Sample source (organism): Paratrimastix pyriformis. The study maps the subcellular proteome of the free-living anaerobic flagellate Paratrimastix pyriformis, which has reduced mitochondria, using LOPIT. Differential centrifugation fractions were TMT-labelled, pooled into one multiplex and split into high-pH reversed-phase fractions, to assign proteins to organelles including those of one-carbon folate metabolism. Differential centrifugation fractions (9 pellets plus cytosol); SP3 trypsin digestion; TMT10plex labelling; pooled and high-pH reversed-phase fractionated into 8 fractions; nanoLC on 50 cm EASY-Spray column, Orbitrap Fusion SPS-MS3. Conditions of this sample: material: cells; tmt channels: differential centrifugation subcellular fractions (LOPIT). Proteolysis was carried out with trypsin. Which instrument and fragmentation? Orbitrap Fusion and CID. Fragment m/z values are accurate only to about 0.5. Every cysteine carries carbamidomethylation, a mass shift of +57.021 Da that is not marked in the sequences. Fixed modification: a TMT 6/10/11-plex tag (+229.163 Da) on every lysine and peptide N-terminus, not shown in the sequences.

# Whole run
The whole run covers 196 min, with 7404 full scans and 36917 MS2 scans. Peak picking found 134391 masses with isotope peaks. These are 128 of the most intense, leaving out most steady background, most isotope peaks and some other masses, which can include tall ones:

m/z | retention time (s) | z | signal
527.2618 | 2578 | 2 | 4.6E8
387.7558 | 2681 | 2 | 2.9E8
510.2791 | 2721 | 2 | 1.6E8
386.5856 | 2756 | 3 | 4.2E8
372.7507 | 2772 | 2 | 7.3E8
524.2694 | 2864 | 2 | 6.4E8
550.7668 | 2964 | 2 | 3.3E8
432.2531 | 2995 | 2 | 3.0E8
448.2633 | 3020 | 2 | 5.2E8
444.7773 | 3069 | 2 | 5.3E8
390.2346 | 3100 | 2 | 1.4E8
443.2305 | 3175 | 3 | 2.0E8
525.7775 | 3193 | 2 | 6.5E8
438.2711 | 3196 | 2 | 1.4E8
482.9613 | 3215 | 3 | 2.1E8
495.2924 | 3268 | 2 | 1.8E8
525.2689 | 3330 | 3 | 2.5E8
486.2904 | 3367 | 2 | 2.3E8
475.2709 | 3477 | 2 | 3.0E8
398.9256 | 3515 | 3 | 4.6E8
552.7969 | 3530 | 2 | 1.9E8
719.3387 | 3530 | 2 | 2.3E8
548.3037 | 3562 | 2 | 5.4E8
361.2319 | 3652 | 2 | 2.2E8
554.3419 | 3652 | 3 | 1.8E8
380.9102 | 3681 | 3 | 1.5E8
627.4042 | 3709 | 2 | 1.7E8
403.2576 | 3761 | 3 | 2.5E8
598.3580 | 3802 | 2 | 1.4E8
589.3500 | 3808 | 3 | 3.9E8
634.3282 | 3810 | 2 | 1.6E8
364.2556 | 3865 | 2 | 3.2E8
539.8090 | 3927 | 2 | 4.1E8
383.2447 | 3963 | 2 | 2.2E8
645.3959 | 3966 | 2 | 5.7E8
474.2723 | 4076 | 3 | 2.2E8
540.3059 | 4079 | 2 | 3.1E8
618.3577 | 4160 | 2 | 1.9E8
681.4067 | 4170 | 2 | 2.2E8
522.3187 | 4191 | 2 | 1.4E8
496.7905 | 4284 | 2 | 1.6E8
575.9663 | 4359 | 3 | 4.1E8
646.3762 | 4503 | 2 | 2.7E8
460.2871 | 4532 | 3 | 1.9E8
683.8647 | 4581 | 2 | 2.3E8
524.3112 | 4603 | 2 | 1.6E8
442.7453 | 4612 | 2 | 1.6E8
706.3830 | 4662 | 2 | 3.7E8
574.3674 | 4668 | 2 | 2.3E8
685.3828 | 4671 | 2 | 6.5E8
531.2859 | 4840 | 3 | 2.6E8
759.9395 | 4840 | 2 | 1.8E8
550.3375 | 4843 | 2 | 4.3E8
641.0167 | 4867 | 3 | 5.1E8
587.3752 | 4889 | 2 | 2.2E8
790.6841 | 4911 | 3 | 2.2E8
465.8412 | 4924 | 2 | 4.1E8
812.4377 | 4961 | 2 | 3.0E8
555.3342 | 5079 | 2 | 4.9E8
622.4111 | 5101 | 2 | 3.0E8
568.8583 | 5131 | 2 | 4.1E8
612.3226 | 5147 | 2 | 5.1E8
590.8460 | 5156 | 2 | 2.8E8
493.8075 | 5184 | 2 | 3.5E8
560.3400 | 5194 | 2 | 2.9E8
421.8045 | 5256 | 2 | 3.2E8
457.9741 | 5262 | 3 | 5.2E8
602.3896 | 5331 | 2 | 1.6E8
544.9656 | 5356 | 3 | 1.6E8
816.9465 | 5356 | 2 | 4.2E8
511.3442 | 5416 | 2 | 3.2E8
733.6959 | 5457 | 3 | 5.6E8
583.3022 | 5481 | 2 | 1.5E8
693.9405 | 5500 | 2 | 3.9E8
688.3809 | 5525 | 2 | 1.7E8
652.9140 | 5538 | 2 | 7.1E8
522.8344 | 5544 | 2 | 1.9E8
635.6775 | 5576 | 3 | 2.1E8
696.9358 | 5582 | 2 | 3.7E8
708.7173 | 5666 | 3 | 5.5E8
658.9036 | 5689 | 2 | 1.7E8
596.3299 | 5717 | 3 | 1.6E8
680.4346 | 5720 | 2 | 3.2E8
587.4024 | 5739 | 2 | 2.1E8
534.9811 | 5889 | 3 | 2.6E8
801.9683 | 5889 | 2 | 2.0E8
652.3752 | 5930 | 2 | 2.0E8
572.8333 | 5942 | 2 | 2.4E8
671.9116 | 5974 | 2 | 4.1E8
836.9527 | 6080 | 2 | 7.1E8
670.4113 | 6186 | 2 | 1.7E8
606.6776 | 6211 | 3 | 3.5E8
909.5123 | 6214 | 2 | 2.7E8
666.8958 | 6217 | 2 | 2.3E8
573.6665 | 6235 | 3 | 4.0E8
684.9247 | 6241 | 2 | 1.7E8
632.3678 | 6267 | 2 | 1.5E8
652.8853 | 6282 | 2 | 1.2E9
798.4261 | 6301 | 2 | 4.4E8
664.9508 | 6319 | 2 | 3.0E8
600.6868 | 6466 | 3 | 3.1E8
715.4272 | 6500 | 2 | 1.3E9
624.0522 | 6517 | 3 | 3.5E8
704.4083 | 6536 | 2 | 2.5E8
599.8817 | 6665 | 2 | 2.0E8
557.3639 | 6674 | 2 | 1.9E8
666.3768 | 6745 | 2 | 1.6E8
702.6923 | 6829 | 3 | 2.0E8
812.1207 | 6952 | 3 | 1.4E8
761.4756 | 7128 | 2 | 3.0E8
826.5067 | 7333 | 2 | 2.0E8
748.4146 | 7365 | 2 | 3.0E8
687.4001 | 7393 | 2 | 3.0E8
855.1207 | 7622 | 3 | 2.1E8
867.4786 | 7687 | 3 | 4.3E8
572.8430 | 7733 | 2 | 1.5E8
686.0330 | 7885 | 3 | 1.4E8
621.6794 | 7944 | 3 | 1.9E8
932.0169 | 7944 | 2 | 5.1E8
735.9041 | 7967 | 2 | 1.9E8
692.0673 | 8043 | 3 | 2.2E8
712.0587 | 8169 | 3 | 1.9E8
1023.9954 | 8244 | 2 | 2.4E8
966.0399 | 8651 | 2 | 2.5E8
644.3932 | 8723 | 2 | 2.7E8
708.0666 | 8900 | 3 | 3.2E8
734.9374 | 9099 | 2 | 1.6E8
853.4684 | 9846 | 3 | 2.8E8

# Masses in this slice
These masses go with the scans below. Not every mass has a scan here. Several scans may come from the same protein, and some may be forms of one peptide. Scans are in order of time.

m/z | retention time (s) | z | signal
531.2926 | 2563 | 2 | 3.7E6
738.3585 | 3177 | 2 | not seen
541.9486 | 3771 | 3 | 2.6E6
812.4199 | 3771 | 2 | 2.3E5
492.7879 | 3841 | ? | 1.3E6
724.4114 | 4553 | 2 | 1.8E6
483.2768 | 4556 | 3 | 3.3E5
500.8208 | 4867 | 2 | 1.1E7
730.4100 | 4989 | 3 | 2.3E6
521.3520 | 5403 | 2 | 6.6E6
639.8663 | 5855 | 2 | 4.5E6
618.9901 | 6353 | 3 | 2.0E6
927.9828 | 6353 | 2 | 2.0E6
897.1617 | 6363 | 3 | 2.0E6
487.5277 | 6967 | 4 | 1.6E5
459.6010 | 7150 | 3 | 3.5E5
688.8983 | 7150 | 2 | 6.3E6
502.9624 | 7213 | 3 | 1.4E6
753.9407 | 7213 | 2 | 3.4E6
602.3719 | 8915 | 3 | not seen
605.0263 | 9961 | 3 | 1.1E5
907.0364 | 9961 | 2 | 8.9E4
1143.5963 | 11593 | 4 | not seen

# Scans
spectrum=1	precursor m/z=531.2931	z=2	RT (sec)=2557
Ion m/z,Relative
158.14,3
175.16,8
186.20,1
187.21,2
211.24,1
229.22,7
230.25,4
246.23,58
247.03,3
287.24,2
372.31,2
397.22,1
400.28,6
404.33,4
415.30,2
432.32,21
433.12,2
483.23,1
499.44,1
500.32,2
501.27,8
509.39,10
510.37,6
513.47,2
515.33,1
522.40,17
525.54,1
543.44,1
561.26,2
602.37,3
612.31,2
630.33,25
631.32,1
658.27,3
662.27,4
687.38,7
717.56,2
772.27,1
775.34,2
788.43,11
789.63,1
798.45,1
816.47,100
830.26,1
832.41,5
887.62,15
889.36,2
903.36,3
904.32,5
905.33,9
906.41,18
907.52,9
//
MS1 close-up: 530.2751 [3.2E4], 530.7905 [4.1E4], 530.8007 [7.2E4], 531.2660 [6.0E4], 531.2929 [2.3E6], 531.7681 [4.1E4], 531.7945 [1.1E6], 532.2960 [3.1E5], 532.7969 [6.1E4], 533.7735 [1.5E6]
Fragment assignments:
158.14 y1-NH3
175.16 y1
229.22 y2-NH3
246.23 y2
400.28 b2
432.32 y4
433.12 y4 M+1
501.27 b3
522.40 precursor-H2O 2+
602.37 a4
630.33 b4
631.32 b4 M+1
662.27 y6
687.38 b5
788.43 a6
816.47 b6
887.62 b7
ID: GLTEGEAR
Posterior probability: 99%
Alternative assignments: -

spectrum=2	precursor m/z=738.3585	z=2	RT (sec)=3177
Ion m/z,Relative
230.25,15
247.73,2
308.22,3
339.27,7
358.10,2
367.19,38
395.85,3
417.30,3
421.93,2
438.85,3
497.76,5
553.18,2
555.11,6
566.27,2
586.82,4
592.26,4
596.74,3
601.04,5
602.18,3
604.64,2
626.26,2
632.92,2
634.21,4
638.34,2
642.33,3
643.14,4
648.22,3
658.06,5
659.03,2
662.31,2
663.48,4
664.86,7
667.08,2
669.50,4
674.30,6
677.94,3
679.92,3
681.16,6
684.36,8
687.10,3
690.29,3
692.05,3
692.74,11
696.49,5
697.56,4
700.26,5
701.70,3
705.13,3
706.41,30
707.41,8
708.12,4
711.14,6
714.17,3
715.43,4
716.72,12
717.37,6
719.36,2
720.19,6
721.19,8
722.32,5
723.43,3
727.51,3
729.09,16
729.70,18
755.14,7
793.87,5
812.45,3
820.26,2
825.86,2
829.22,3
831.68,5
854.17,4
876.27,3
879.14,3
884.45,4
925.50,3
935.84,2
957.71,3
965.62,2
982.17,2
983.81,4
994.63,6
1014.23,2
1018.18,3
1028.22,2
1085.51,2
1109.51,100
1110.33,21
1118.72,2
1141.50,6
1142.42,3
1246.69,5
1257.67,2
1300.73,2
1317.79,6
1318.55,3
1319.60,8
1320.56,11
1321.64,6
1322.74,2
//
Fragment assignments:
339.27 a1
367.19 b1
592.26 b3
721.19 b4
729.09 precursor-H2O 2+
884.45 y6
1109.51 y8
1110.33 y8 M+1
1141.50 b7
1142.42 b7 M+1
ID: HPQECIFCR
Posterior probability: 90%
Alternative assignments: -

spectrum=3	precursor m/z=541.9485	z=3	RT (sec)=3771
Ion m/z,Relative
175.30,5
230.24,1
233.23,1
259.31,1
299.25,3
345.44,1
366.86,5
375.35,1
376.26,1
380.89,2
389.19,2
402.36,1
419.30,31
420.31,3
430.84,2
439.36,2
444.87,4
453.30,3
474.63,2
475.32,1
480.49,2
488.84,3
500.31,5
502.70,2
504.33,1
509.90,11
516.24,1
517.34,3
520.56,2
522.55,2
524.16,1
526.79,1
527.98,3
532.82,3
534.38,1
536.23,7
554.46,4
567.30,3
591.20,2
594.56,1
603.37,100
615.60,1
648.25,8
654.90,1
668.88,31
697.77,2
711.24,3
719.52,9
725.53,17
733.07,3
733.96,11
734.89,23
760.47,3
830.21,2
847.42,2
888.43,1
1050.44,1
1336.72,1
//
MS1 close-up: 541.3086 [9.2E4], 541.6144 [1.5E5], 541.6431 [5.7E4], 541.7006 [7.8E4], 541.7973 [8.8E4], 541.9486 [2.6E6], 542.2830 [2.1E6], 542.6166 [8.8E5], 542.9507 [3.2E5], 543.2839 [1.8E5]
Fragment assignments:
175.30 y1
389.19 b4 2+
419.30 y3
420.31 y3 M+1
453.30 b5 2+
488.84 b6 2+
500.31 b2-NH3
536.23 precursor-H2O 3+
554.46 y10 2+
591.20 y5
603.37 b9 2+
648.25 y6
668.88 b10 2+
719.52 y7
725.53 b11 2+
760.47 b4-NH3
1336.72 b10
ID: MRPYQAGGDMIR
Posterior probability: 99%
Alternative assignments: -

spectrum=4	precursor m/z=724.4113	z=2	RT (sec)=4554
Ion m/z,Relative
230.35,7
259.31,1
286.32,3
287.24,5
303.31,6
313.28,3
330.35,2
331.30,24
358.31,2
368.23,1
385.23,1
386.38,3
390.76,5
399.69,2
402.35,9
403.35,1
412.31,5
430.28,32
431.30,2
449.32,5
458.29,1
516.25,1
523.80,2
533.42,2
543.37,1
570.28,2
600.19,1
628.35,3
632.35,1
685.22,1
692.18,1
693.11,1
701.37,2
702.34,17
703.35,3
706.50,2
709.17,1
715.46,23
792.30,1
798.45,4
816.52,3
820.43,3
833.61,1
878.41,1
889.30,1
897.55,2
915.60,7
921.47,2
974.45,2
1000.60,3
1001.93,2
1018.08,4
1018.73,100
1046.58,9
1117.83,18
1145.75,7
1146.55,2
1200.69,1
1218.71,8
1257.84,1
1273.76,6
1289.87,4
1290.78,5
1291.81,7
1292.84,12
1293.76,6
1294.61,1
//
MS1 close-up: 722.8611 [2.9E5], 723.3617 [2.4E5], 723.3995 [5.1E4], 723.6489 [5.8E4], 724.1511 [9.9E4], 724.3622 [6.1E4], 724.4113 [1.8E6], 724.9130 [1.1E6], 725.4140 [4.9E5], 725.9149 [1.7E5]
Fragment assignments:
286.32 y2-NH3
331.30 b1
402.35 y3 or a2
412.31 b2-H2O
430.28 b2
431.30 b2 M+1
533.42 y4
628.35 b4
702.34 y6-NH3
703.35 y6-NH3 M+1
715.46 precursor-H2O 2+
798.45 b6-H2O
816.52 b6
820.43 y7
897.55 b7-H2O
915.60 b7
921.47 y8
1000.60 y9-H2O
1018.73 y9
1046.58 b8
1117.83 y10
1145.75 b9
1273.76 b10
ID: TVPTTSVMVQR
Posterior probability: 99%
Alternative assignments: -

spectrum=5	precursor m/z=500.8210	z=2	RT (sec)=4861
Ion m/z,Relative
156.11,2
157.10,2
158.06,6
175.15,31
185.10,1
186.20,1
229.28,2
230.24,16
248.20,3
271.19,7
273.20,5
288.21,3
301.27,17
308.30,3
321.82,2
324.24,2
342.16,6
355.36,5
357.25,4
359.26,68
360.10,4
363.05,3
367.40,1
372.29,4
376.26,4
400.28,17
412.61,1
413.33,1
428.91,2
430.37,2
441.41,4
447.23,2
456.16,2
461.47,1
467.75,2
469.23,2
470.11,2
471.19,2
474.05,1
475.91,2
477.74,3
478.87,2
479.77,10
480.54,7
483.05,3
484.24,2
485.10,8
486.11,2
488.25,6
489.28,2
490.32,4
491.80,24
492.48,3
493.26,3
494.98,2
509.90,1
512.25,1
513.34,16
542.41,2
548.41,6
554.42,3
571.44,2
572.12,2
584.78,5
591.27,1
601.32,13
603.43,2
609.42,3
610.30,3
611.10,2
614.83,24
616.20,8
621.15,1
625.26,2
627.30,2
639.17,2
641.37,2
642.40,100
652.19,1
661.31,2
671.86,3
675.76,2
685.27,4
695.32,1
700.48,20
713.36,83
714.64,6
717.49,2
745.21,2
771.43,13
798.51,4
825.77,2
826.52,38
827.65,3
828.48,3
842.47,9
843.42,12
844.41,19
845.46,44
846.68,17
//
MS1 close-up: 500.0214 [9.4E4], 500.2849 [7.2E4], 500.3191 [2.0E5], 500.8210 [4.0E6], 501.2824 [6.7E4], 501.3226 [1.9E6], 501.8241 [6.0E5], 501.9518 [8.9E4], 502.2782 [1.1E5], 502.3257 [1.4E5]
Fragment assignments:
157.10 y1-H2O
158.06 y1-NH3
175.15 y1
271.19 y2-NH3
273.20 a1
288.21 y2
301.27 b1
359.26 y3
360.10 y3 M+1
372.29 a2
400.28 b2
488.25 y4
489.28 y4 M+1
491.80 precursor-H2O 2+
513.34 b3
601.32 y5
642.40 b4
700.48 y6
713.36 b5
798.51 a6
826.52 b6
827.65 b6 M+1
ID: AVLEAIR
Posterior probability: 50%
Alternative assignments: AVIEALR (prob. 50%)

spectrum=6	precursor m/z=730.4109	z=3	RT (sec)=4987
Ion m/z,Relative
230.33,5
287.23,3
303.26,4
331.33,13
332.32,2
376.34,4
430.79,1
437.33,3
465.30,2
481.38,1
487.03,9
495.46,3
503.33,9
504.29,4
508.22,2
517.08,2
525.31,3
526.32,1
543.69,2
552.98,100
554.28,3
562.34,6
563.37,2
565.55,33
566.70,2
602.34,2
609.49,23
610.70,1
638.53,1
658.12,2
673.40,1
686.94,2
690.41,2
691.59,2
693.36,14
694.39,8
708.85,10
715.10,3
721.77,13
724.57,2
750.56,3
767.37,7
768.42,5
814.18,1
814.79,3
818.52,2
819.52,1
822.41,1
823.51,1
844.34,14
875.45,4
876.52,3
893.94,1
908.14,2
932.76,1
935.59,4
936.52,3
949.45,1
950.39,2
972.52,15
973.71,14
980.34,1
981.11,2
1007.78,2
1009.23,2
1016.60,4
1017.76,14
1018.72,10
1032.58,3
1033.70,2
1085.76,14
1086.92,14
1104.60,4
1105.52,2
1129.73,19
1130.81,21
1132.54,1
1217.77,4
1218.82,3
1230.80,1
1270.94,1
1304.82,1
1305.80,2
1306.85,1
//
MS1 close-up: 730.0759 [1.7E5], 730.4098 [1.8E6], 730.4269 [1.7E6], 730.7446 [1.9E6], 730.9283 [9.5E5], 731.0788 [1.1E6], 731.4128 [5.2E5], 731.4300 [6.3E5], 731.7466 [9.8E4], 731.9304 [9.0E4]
Fragment assignments:
287.23 b1
376.34 y1
487.03 y7 2+
495.46 b5 2+
503.33 b3
504.29 b3 M+1
552.98 b6 2+
562.34 y2
563.37 y2 M+1
609.49 b7 2+
658.12 b8 2+
690.41 y3
715.10 b10 2+
750.56 b11 2+
818.52 y5
819.52 y5 M+1
844.34 y11 2+
875.45 y6
876.52 y6 M+1
972.52 y7
1085.76 y8
1104.60 b6
1105.52 b6 M+1
1217.77 b7
1218.82 b7 M+1
ID: GTDKEDIPGGAQWK
Posterior probability: 99%
Alternative assignments: -

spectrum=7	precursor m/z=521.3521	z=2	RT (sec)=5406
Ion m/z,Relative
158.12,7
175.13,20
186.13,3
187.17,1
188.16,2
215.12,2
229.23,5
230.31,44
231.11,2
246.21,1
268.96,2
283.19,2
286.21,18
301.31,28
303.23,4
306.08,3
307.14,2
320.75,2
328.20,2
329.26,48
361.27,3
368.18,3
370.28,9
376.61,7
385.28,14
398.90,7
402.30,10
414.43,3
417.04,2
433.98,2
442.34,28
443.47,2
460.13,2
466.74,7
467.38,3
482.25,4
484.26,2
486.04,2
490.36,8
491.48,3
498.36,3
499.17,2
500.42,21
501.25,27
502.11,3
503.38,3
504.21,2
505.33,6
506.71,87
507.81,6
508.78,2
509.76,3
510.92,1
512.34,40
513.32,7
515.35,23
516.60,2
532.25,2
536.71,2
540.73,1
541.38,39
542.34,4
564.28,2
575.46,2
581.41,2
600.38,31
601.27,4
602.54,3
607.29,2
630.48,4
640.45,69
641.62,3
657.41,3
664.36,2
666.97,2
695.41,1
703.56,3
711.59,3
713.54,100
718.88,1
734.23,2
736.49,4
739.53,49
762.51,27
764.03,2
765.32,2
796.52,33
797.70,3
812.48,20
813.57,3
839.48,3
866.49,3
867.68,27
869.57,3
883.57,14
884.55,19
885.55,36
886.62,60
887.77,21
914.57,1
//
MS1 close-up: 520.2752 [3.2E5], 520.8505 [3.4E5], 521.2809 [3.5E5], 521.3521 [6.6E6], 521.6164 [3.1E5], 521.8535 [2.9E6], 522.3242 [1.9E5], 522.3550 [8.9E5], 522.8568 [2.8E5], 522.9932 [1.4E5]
Fragment assignments:
158.12 y1-NH3
175.13 y1
229.23 y2-NH3
286.21 y3-NH3
301.31 a1
303.23 y3
329.26 b1
385.28 y4-NH3
402.30 y4
442.34 b2
443.47 b2 M+1
484.26 y5-NH3
501.25 y5
502.11 y5 M+1
512.34 precursor-H2O 2+
541.38 b3
542.34 b3 M+1
600.38 y6
601.27 y6 M+1
640.45 b4
641.62 b4 M+1
713.54 y7
739.53 b5
796.52 b6
797.70 b6 M+1
867.68 b7
ID: VLVVVGAR
Posterior probability: 99%
Alternative assignments: -

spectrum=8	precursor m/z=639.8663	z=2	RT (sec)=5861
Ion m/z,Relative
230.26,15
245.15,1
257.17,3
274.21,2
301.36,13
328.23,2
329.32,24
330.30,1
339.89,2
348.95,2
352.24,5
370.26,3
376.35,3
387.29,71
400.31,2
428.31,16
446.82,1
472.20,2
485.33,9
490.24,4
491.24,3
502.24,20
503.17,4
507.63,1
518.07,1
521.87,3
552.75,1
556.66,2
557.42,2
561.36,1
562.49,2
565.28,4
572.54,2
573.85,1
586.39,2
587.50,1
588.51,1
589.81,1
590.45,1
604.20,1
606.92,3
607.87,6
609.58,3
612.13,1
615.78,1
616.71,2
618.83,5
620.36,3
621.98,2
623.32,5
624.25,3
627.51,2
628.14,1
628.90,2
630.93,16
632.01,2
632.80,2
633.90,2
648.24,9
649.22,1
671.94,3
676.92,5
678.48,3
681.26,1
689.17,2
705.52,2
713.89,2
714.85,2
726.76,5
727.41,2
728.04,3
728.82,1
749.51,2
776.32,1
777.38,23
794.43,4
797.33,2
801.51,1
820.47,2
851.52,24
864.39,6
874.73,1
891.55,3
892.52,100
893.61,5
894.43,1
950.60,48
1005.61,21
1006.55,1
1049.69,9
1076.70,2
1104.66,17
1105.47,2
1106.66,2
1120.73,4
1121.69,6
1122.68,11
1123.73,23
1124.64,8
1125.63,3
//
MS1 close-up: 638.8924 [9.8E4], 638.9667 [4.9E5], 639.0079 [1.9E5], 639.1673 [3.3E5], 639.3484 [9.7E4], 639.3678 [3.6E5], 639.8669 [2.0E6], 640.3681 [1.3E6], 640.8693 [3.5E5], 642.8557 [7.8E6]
Fragment assignments:
257.17 y2-NH3
301.36 a1
329.32 b1
370.26 y3-NH3
387.29 y3
400.31 a2
428.31 b2
485.33 b3
502.24 y4
503.17 y4 M+1
630.93 precursor-H2O 2+
648.24 b4
649.22 b4 M+1
749.51 a5
777.38 b5
794.43 y6
851.52 y7
892.52 b6
893.61 b6 M+1
950.60 y8
1005.61 b7
1006.55 b7 M+1
1104.66 b8
1105.47 b8 M+1
ID: VVGYEDLVR
Posterior probability: 99%
Alternative assignments: -

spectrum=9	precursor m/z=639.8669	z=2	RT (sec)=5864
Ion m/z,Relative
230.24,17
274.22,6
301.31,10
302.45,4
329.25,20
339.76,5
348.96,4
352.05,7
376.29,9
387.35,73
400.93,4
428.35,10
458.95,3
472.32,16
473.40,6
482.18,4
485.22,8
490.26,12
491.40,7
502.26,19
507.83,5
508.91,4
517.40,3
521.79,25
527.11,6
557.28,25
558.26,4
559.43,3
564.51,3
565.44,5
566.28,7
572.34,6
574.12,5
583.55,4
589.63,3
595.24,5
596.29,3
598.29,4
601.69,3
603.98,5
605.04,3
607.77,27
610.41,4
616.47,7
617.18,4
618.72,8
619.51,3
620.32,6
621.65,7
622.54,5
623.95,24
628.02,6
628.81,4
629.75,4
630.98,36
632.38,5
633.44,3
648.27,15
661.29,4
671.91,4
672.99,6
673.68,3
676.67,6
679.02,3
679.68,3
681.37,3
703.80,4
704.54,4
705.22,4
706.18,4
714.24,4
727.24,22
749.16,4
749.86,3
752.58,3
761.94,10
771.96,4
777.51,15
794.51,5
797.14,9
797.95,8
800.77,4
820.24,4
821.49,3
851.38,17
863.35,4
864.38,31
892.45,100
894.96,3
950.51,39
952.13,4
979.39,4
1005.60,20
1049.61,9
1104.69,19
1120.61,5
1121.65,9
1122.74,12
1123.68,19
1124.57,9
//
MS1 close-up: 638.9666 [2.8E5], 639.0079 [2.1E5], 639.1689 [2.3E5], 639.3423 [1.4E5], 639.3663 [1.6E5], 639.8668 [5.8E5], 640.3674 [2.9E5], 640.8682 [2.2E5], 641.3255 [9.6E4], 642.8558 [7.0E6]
Same precursor as scan 8 and at about the same time. Shared peaks include that scan's b5, b6, b7, b8, y3, y4, y7 and y8.
Fragment assignments:
274.22 y2
301.31 a1
329.25 b1
387.35 y3
428.35 b2
502.26 y4
630.98 precursor-H2O 2+
648.27 b4
777.51 b5
851.38 y7
892.45 b6
950.51 y8
1005.60 b7
1104.69 b8
ID: VVGYEDLVR
Posterior probability: 99%
Alternative assignments: -

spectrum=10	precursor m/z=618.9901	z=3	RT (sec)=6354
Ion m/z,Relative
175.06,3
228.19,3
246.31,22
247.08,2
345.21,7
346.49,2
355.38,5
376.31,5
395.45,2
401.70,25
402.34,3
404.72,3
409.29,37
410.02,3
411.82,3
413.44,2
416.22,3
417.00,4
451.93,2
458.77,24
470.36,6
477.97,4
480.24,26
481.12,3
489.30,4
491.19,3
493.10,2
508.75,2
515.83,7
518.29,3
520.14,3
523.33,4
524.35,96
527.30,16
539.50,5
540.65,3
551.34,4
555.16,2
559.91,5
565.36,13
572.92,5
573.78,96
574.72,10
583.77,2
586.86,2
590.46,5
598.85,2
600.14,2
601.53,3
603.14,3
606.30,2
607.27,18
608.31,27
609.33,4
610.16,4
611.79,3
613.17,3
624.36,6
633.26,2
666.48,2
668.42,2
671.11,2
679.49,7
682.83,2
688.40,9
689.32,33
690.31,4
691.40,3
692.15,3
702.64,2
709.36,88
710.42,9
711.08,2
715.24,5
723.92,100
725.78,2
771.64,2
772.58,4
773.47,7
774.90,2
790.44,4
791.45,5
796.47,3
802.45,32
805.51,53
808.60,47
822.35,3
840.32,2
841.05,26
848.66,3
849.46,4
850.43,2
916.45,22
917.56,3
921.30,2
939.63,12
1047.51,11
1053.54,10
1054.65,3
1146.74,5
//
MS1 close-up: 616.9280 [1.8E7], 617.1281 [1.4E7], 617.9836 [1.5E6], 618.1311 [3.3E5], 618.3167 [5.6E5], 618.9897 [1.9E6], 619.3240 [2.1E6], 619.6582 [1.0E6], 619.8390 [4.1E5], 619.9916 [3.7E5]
Fragment assignments:
175.06 y1
228.19 y2-H2O
246.31 y2
401.70 b6 2+
404.72 y7 2+
409.29 y3
458.77 b7 2+
470.36 y8 2+
480.24 y4
481.12 y4 M+1
489.30 b3
524.35 b8 2+
527.30 y9 2+
573.78 b9 2+
583.77 y10 2+
608.31 y5
609.33 y5 M+1
624.36 b10 2+
688.40 b11 2+
689.32 b5
690.31 b5 M+1
709.36 y6
710.42 y6 M+1
723.92 b12 2+
802.45 b6
805.51 b13 2+
808.60 y7
841.05 b14 2+
916.45 b7
917.56 b7 M+1
939.63 y8
1047.51 b8
1053.54 y9
1054.65 y9 M+1
1146.74 b9
ID: GTTEAINMVTQAYAR
Posterior probability: 99%
Alternative assignments: -

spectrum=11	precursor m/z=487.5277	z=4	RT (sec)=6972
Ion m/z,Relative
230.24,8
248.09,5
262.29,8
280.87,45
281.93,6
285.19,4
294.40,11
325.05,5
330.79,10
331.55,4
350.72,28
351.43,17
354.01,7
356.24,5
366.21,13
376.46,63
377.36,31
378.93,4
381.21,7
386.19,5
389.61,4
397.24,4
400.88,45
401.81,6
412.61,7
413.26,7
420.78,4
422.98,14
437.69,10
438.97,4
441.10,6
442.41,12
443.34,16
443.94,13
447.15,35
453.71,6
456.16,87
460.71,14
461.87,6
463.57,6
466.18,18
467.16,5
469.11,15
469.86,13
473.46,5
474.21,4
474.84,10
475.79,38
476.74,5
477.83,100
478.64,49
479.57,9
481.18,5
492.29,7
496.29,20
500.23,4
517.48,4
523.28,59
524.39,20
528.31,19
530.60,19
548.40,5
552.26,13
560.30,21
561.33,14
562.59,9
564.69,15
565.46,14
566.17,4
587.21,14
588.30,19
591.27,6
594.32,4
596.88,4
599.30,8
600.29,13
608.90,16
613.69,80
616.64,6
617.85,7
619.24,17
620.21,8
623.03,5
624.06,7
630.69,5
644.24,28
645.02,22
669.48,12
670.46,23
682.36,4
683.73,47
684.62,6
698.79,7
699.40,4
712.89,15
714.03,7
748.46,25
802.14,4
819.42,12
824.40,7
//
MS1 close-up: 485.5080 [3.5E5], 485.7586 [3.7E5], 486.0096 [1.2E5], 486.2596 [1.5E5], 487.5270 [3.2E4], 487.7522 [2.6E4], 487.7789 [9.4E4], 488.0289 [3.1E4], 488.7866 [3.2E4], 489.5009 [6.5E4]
Fragment assignments:
376.46 y1
400.88 y8 3+
422.98 y5 2+
475.79 b10 3+
496.29 y6 2+
523.28 y2
524.39 y2 M+1
552.26 b7 2+
608.90 b8 2+
712.89 b10 2+
748.46 b4
819.42 b5
ID: FLEEAHFLAHFK
Posterior probability: 99%
Alternative assignments: -

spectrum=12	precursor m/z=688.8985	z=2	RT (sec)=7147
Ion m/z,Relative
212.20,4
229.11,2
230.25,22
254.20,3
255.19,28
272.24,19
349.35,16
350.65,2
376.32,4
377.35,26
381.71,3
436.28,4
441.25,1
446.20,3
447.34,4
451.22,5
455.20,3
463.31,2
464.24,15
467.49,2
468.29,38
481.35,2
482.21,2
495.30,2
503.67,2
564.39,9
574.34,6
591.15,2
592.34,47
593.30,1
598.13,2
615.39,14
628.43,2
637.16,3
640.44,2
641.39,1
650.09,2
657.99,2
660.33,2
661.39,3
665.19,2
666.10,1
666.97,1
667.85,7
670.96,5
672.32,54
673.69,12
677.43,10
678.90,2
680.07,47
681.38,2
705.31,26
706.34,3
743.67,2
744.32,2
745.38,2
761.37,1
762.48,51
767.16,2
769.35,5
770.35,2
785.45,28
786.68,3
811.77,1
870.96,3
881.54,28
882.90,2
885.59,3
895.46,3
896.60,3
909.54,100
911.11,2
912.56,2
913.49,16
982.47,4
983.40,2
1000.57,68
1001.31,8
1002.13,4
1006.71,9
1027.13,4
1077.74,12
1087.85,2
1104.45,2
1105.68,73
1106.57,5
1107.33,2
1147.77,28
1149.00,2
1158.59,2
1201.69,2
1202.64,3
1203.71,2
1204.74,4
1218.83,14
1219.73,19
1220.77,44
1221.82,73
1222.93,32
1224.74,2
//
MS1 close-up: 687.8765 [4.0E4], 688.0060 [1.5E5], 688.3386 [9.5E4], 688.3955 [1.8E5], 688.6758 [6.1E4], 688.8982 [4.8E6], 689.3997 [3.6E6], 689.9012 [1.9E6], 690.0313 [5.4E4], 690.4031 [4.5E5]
Fragment assignments:
254.20 y2-H2O
255.19 y2-NH3
272.24 y2
349.35 a1
377.35 b1
436.28 a2
446.20 b2-H2O
451.22 y4-NH3
464.24 b2
468.29 y4
564.39 a3
574.34 b3-H2O
592.34 b3
593.30 b3 M+1
615.39 y5
672.32 y6
677.43 a4
680.07 precursor-H2O 2+
705.31 b4
706.34 b4 M+1
745.38 b5-NH3
762.48 b5
785.45 y7
881.54 a6
896.60 y8-NH3
909.54 b6
913.49 y8
982.47 y9-H2O
983.40 y9-H2O M+1
1000.57 y9
1006.71 b7
1105.68 b8
1106.57 b8 M+1
1202.64 b9
1203.71 b9 M+1
ID: FSQLGFPVPR
Posterior probability: 99%
Alternative assignments: -

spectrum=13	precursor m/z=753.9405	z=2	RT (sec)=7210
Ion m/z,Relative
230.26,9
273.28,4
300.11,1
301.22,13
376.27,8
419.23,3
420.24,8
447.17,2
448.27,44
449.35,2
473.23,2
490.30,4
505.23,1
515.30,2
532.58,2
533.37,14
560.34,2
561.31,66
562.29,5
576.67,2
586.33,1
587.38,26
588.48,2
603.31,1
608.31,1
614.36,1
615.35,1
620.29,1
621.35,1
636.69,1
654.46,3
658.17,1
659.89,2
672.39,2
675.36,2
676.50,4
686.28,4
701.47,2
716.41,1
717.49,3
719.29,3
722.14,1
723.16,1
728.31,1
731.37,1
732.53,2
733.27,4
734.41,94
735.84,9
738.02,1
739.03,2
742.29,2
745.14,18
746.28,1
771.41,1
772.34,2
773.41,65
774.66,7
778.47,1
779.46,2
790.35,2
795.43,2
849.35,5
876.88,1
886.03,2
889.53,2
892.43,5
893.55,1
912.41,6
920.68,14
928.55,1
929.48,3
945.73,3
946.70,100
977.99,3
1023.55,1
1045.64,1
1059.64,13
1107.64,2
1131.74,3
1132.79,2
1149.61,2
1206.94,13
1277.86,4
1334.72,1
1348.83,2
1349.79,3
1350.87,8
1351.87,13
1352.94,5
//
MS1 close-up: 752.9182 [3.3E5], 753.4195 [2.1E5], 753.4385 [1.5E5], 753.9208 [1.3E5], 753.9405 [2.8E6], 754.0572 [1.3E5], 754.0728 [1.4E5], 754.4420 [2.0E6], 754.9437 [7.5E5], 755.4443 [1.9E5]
Fragment assignments:
273.28 a1
301.22 b1
376.27 y1
420.24 a2
448.27 b2
449.35 b2 M+1
490.30 y2
533.37 a3
561.31 b3
562.29 b3 M+1
587.38 y3
588.48 y3 M+1
717.49 y4-NH3
734.41 y4
745.14 precursor-H2O 2+
773.41 b5
849.35 y5
892.43 a6
920.68 b6
929.48 y6-NH3
946.70 y6
1059.64 y7
1131.74 b8
1132.79 b8 M+1
ID: AFLPDFPNK
Posterior probability: 99%
Alternative assignments: -

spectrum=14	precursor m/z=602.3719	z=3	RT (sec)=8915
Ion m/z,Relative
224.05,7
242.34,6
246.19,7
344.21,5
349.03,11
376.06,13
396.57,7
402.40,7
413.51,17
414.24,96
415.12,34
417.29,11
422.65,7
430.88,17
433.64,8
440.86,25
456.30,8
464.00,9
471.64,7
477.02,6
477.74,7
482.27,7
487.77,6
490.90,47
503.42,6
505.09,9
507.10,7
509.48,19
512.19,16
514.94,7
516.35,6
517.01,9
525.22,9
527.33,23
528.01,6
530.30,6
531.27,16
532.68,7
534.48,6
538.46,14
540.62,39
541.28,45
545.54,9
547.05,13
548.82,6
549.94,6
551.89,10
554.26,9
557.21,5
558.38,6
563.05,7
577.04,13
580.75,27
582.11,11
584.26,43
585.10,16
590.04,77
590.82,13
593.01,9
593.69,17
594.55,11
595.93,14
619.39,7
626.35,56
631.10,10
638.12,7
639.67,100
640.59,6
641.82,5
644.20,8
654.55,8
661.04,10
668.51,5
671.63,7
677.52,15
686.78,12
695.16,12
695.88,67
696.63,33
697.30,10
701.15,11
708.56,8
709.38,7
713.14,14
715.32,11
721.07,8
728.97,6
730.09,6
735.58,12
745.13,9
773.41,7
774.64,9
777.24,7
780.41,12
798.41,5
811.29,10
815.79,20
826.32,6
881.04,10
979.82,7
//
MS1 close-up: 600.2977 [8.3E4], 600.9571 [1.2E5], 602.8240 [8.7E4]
Fragment assignments:
246.19 y2
413.51 y8 2+
414.24 y4
415.12 y4 M+1
440.86 b8 2+
512.19 b4
527.33 y5
554.26 b10 2+
590.04 b11 2+
626.35 y6
639.67 b12 2+
695.88 b13 2+
697.30 y7
815.79 b16 2+
ID: GPGALALAVQAVLPAAR via the M+1 peak
Posterior probability: 98%
Alternative assignments: -

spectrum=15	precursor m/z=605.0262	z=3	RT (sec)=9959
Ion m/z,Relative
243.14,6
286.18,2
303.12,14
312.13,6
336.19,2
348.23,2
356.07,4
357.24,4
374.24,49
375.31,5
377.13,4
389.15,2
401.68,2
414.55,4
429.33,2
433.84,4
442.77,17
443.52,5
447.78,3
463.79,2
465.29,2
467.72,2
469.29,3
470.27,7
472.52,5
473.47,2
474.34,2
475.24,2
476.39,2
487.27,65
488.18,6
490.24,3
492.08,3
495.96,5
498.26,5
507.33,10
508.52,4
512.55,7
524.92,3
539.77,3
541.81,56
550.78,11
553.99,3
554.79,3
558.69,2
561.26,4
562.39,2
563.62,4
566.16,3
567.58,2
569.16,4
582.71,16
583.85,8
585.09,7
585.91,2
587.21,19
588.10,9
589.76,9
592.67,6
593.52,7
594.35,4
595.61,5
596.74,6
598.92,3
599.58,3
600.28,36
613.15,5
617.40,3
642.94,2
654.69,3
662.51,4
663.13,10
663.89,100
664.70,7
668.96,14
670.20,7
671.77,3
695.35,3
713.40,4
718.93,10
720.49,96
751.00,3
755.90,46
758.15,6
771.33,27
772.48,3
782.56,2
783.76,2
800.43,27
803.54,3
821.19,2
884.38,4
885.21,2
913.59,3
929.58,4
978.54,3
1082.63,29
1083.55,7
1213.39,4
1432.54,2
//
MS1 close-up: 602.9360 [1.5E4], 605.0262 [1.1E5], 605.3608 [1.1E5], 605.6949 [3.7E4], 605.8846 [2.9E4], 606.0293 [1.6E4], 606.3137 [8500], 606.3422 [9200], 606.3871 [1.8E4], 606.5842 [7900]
Fragment assignments:
303.12 y2
374.24 y3
375.31 y3 M+1
442.77 b6 2+
465.29 y8 2+
470.27 y4-NH3
487.27 y4
488.18 y4 M+1
507.33 b7 2+
541.81 b8-H2O 2+
550.78 b8 2+
600.28 y5
663.89 b10 2+
713.40 y6
720.49 b11 2+
755.90 b12 2+
771.33 b5
772.48 b5 M+1
800.43 y7
884.38 b6
885.21 b6 M+1
929.58 y8
1082.63 b8-H2O
1083.55 b8-H2O M+1
ID: IELGEIESLLLAQR
Posterior probability: 99%
Alternative assignments: -

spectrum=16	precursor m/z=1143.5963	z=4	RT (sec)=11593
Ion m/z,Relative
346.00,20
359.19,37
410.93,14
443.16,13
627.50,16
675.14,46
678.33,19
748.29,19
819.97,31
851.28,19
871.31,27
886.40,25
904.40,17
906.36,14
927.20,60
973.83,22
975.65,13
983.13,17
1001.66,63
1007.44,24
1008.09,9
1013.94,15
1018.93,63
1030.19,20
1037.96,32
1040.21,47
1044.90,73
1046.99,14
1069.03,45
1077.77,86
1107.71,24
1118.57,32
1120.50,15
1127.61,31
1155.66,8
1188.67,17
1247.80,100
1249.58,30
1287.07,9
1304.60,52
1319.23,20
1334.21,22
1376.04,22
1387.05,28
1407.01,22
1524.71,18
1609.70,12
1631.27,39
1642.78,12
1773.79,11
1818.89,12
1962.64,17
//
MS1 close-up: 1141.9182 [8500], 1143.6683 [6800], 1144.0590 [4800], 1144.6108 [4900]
Fragment assignments: none
ID: no confident match

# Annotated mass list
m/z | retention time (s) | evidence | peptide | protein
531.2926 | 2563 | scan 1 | GLTEGEAR | cysteine desulfurase (A0ABQ8UT33)
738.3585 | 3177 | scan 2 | HPQECIFCR | cysteine desulfurase (A0ABQ8UT33)
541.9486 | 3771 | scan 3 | MRPYQAGGDMIR | cysteine desulfurase (A0ABQ8UT33)
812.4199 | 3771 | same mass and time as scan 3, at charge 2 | MRPYQAGGDMIR | cysteine desulfurase (A0ABQ8UT33)
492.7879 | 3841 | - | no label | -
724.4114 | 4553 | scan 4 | TVPTTSVMVQR | cysteine desulfurase (A0ABQ8UT33)
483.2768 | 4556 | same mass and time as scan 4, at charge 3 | TVPTTSVMVQR | cysteine desulfurase (A0ABQ8UT33)
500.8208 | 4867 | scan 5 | AVLEAIR (I or L uncertain) | cysteine desulfurase (A0ABQ8UT33)
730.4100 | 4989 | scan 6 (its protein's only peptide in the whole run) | GTDKEDIPGGAQWK | Bud site selection protein 20 (A0ABQ8UG92) (rests on one peptide)
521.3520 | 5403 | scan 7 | VLVVVGAR | cysteine desulfurase (A0ABQ8UT33)
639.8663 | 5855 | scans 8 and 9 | VVGYEDLVR | cysteine desulfurase (A0ABQ8UT33)
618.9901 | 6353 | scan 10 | GTTEAINMVTQAYAR | cysteine desulfurase (A0ABQ8UT33)
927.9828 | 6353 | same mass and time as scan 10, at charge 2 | GTTEAINMVTQAYAR | cysteine desulfurase (A0ABQ8UT33)
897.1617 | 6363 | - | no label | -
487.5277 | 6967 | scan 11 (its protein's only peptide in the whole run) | FLEEAHFLAHFK | Calpain-type cysteine protease (A0ABQ8UMA2) (rests on one peptide)
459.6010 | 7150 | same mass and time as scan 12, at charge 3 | FSQLGFPVPR | cysteine desulfurase (A0ABQ8UT33)
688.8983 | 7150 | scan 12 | FSQLGFPVPR | cysteine desulfurase (A0ABQ8UT33)
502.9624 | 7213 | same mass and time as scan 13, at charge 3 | AFLPDFPNK | cysteine desulfurase (A0ABQ8UT33)
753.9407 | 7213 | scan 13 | AFLPDFPNK | cysteine desulfurase (A0ABQ8UT33)
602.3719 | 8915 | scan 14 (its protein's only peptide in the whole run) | GPGALALAVQAVLPAAR via the M+1 peak | Calpain-type cysteine protease (A0ABQ8UMA2) (rests on one peptide)
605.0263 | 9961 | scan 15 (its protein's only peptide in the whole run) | IELGEIESLLLAQR | Tyrocidine synthase 3 (A0ABQ8UAR8) (rests on one peptide)
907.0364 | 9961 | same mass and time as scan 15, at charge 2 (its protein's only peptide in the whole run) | IELGEIESLLLAQR | Tyrocidine synthase 3 (A0ABQ8UAR8) (rests on one peptide)
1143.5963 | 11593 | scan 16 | no label | -

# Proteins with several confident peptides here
- Scans 1, 2, 3, 4, 5, 7, 8, 9, 10, 12 and 13: 10 peptides of cysteine desulfurase (PAPYR_904, A0ABQ8UT33). These scans cover residues 39-48, 144-152, 217-224, 509-516, 632-638, 678-701, 842-853, 920-928 and 1193-1203 of its 1246 residues.
- Scans 11 and 14: 2 peptides of Calpain-type cysteine protease (PAPYR_4919, A0ABQ8UMA2). These scans cover residues 192-208 and 1229-1240 of its 2019 residues.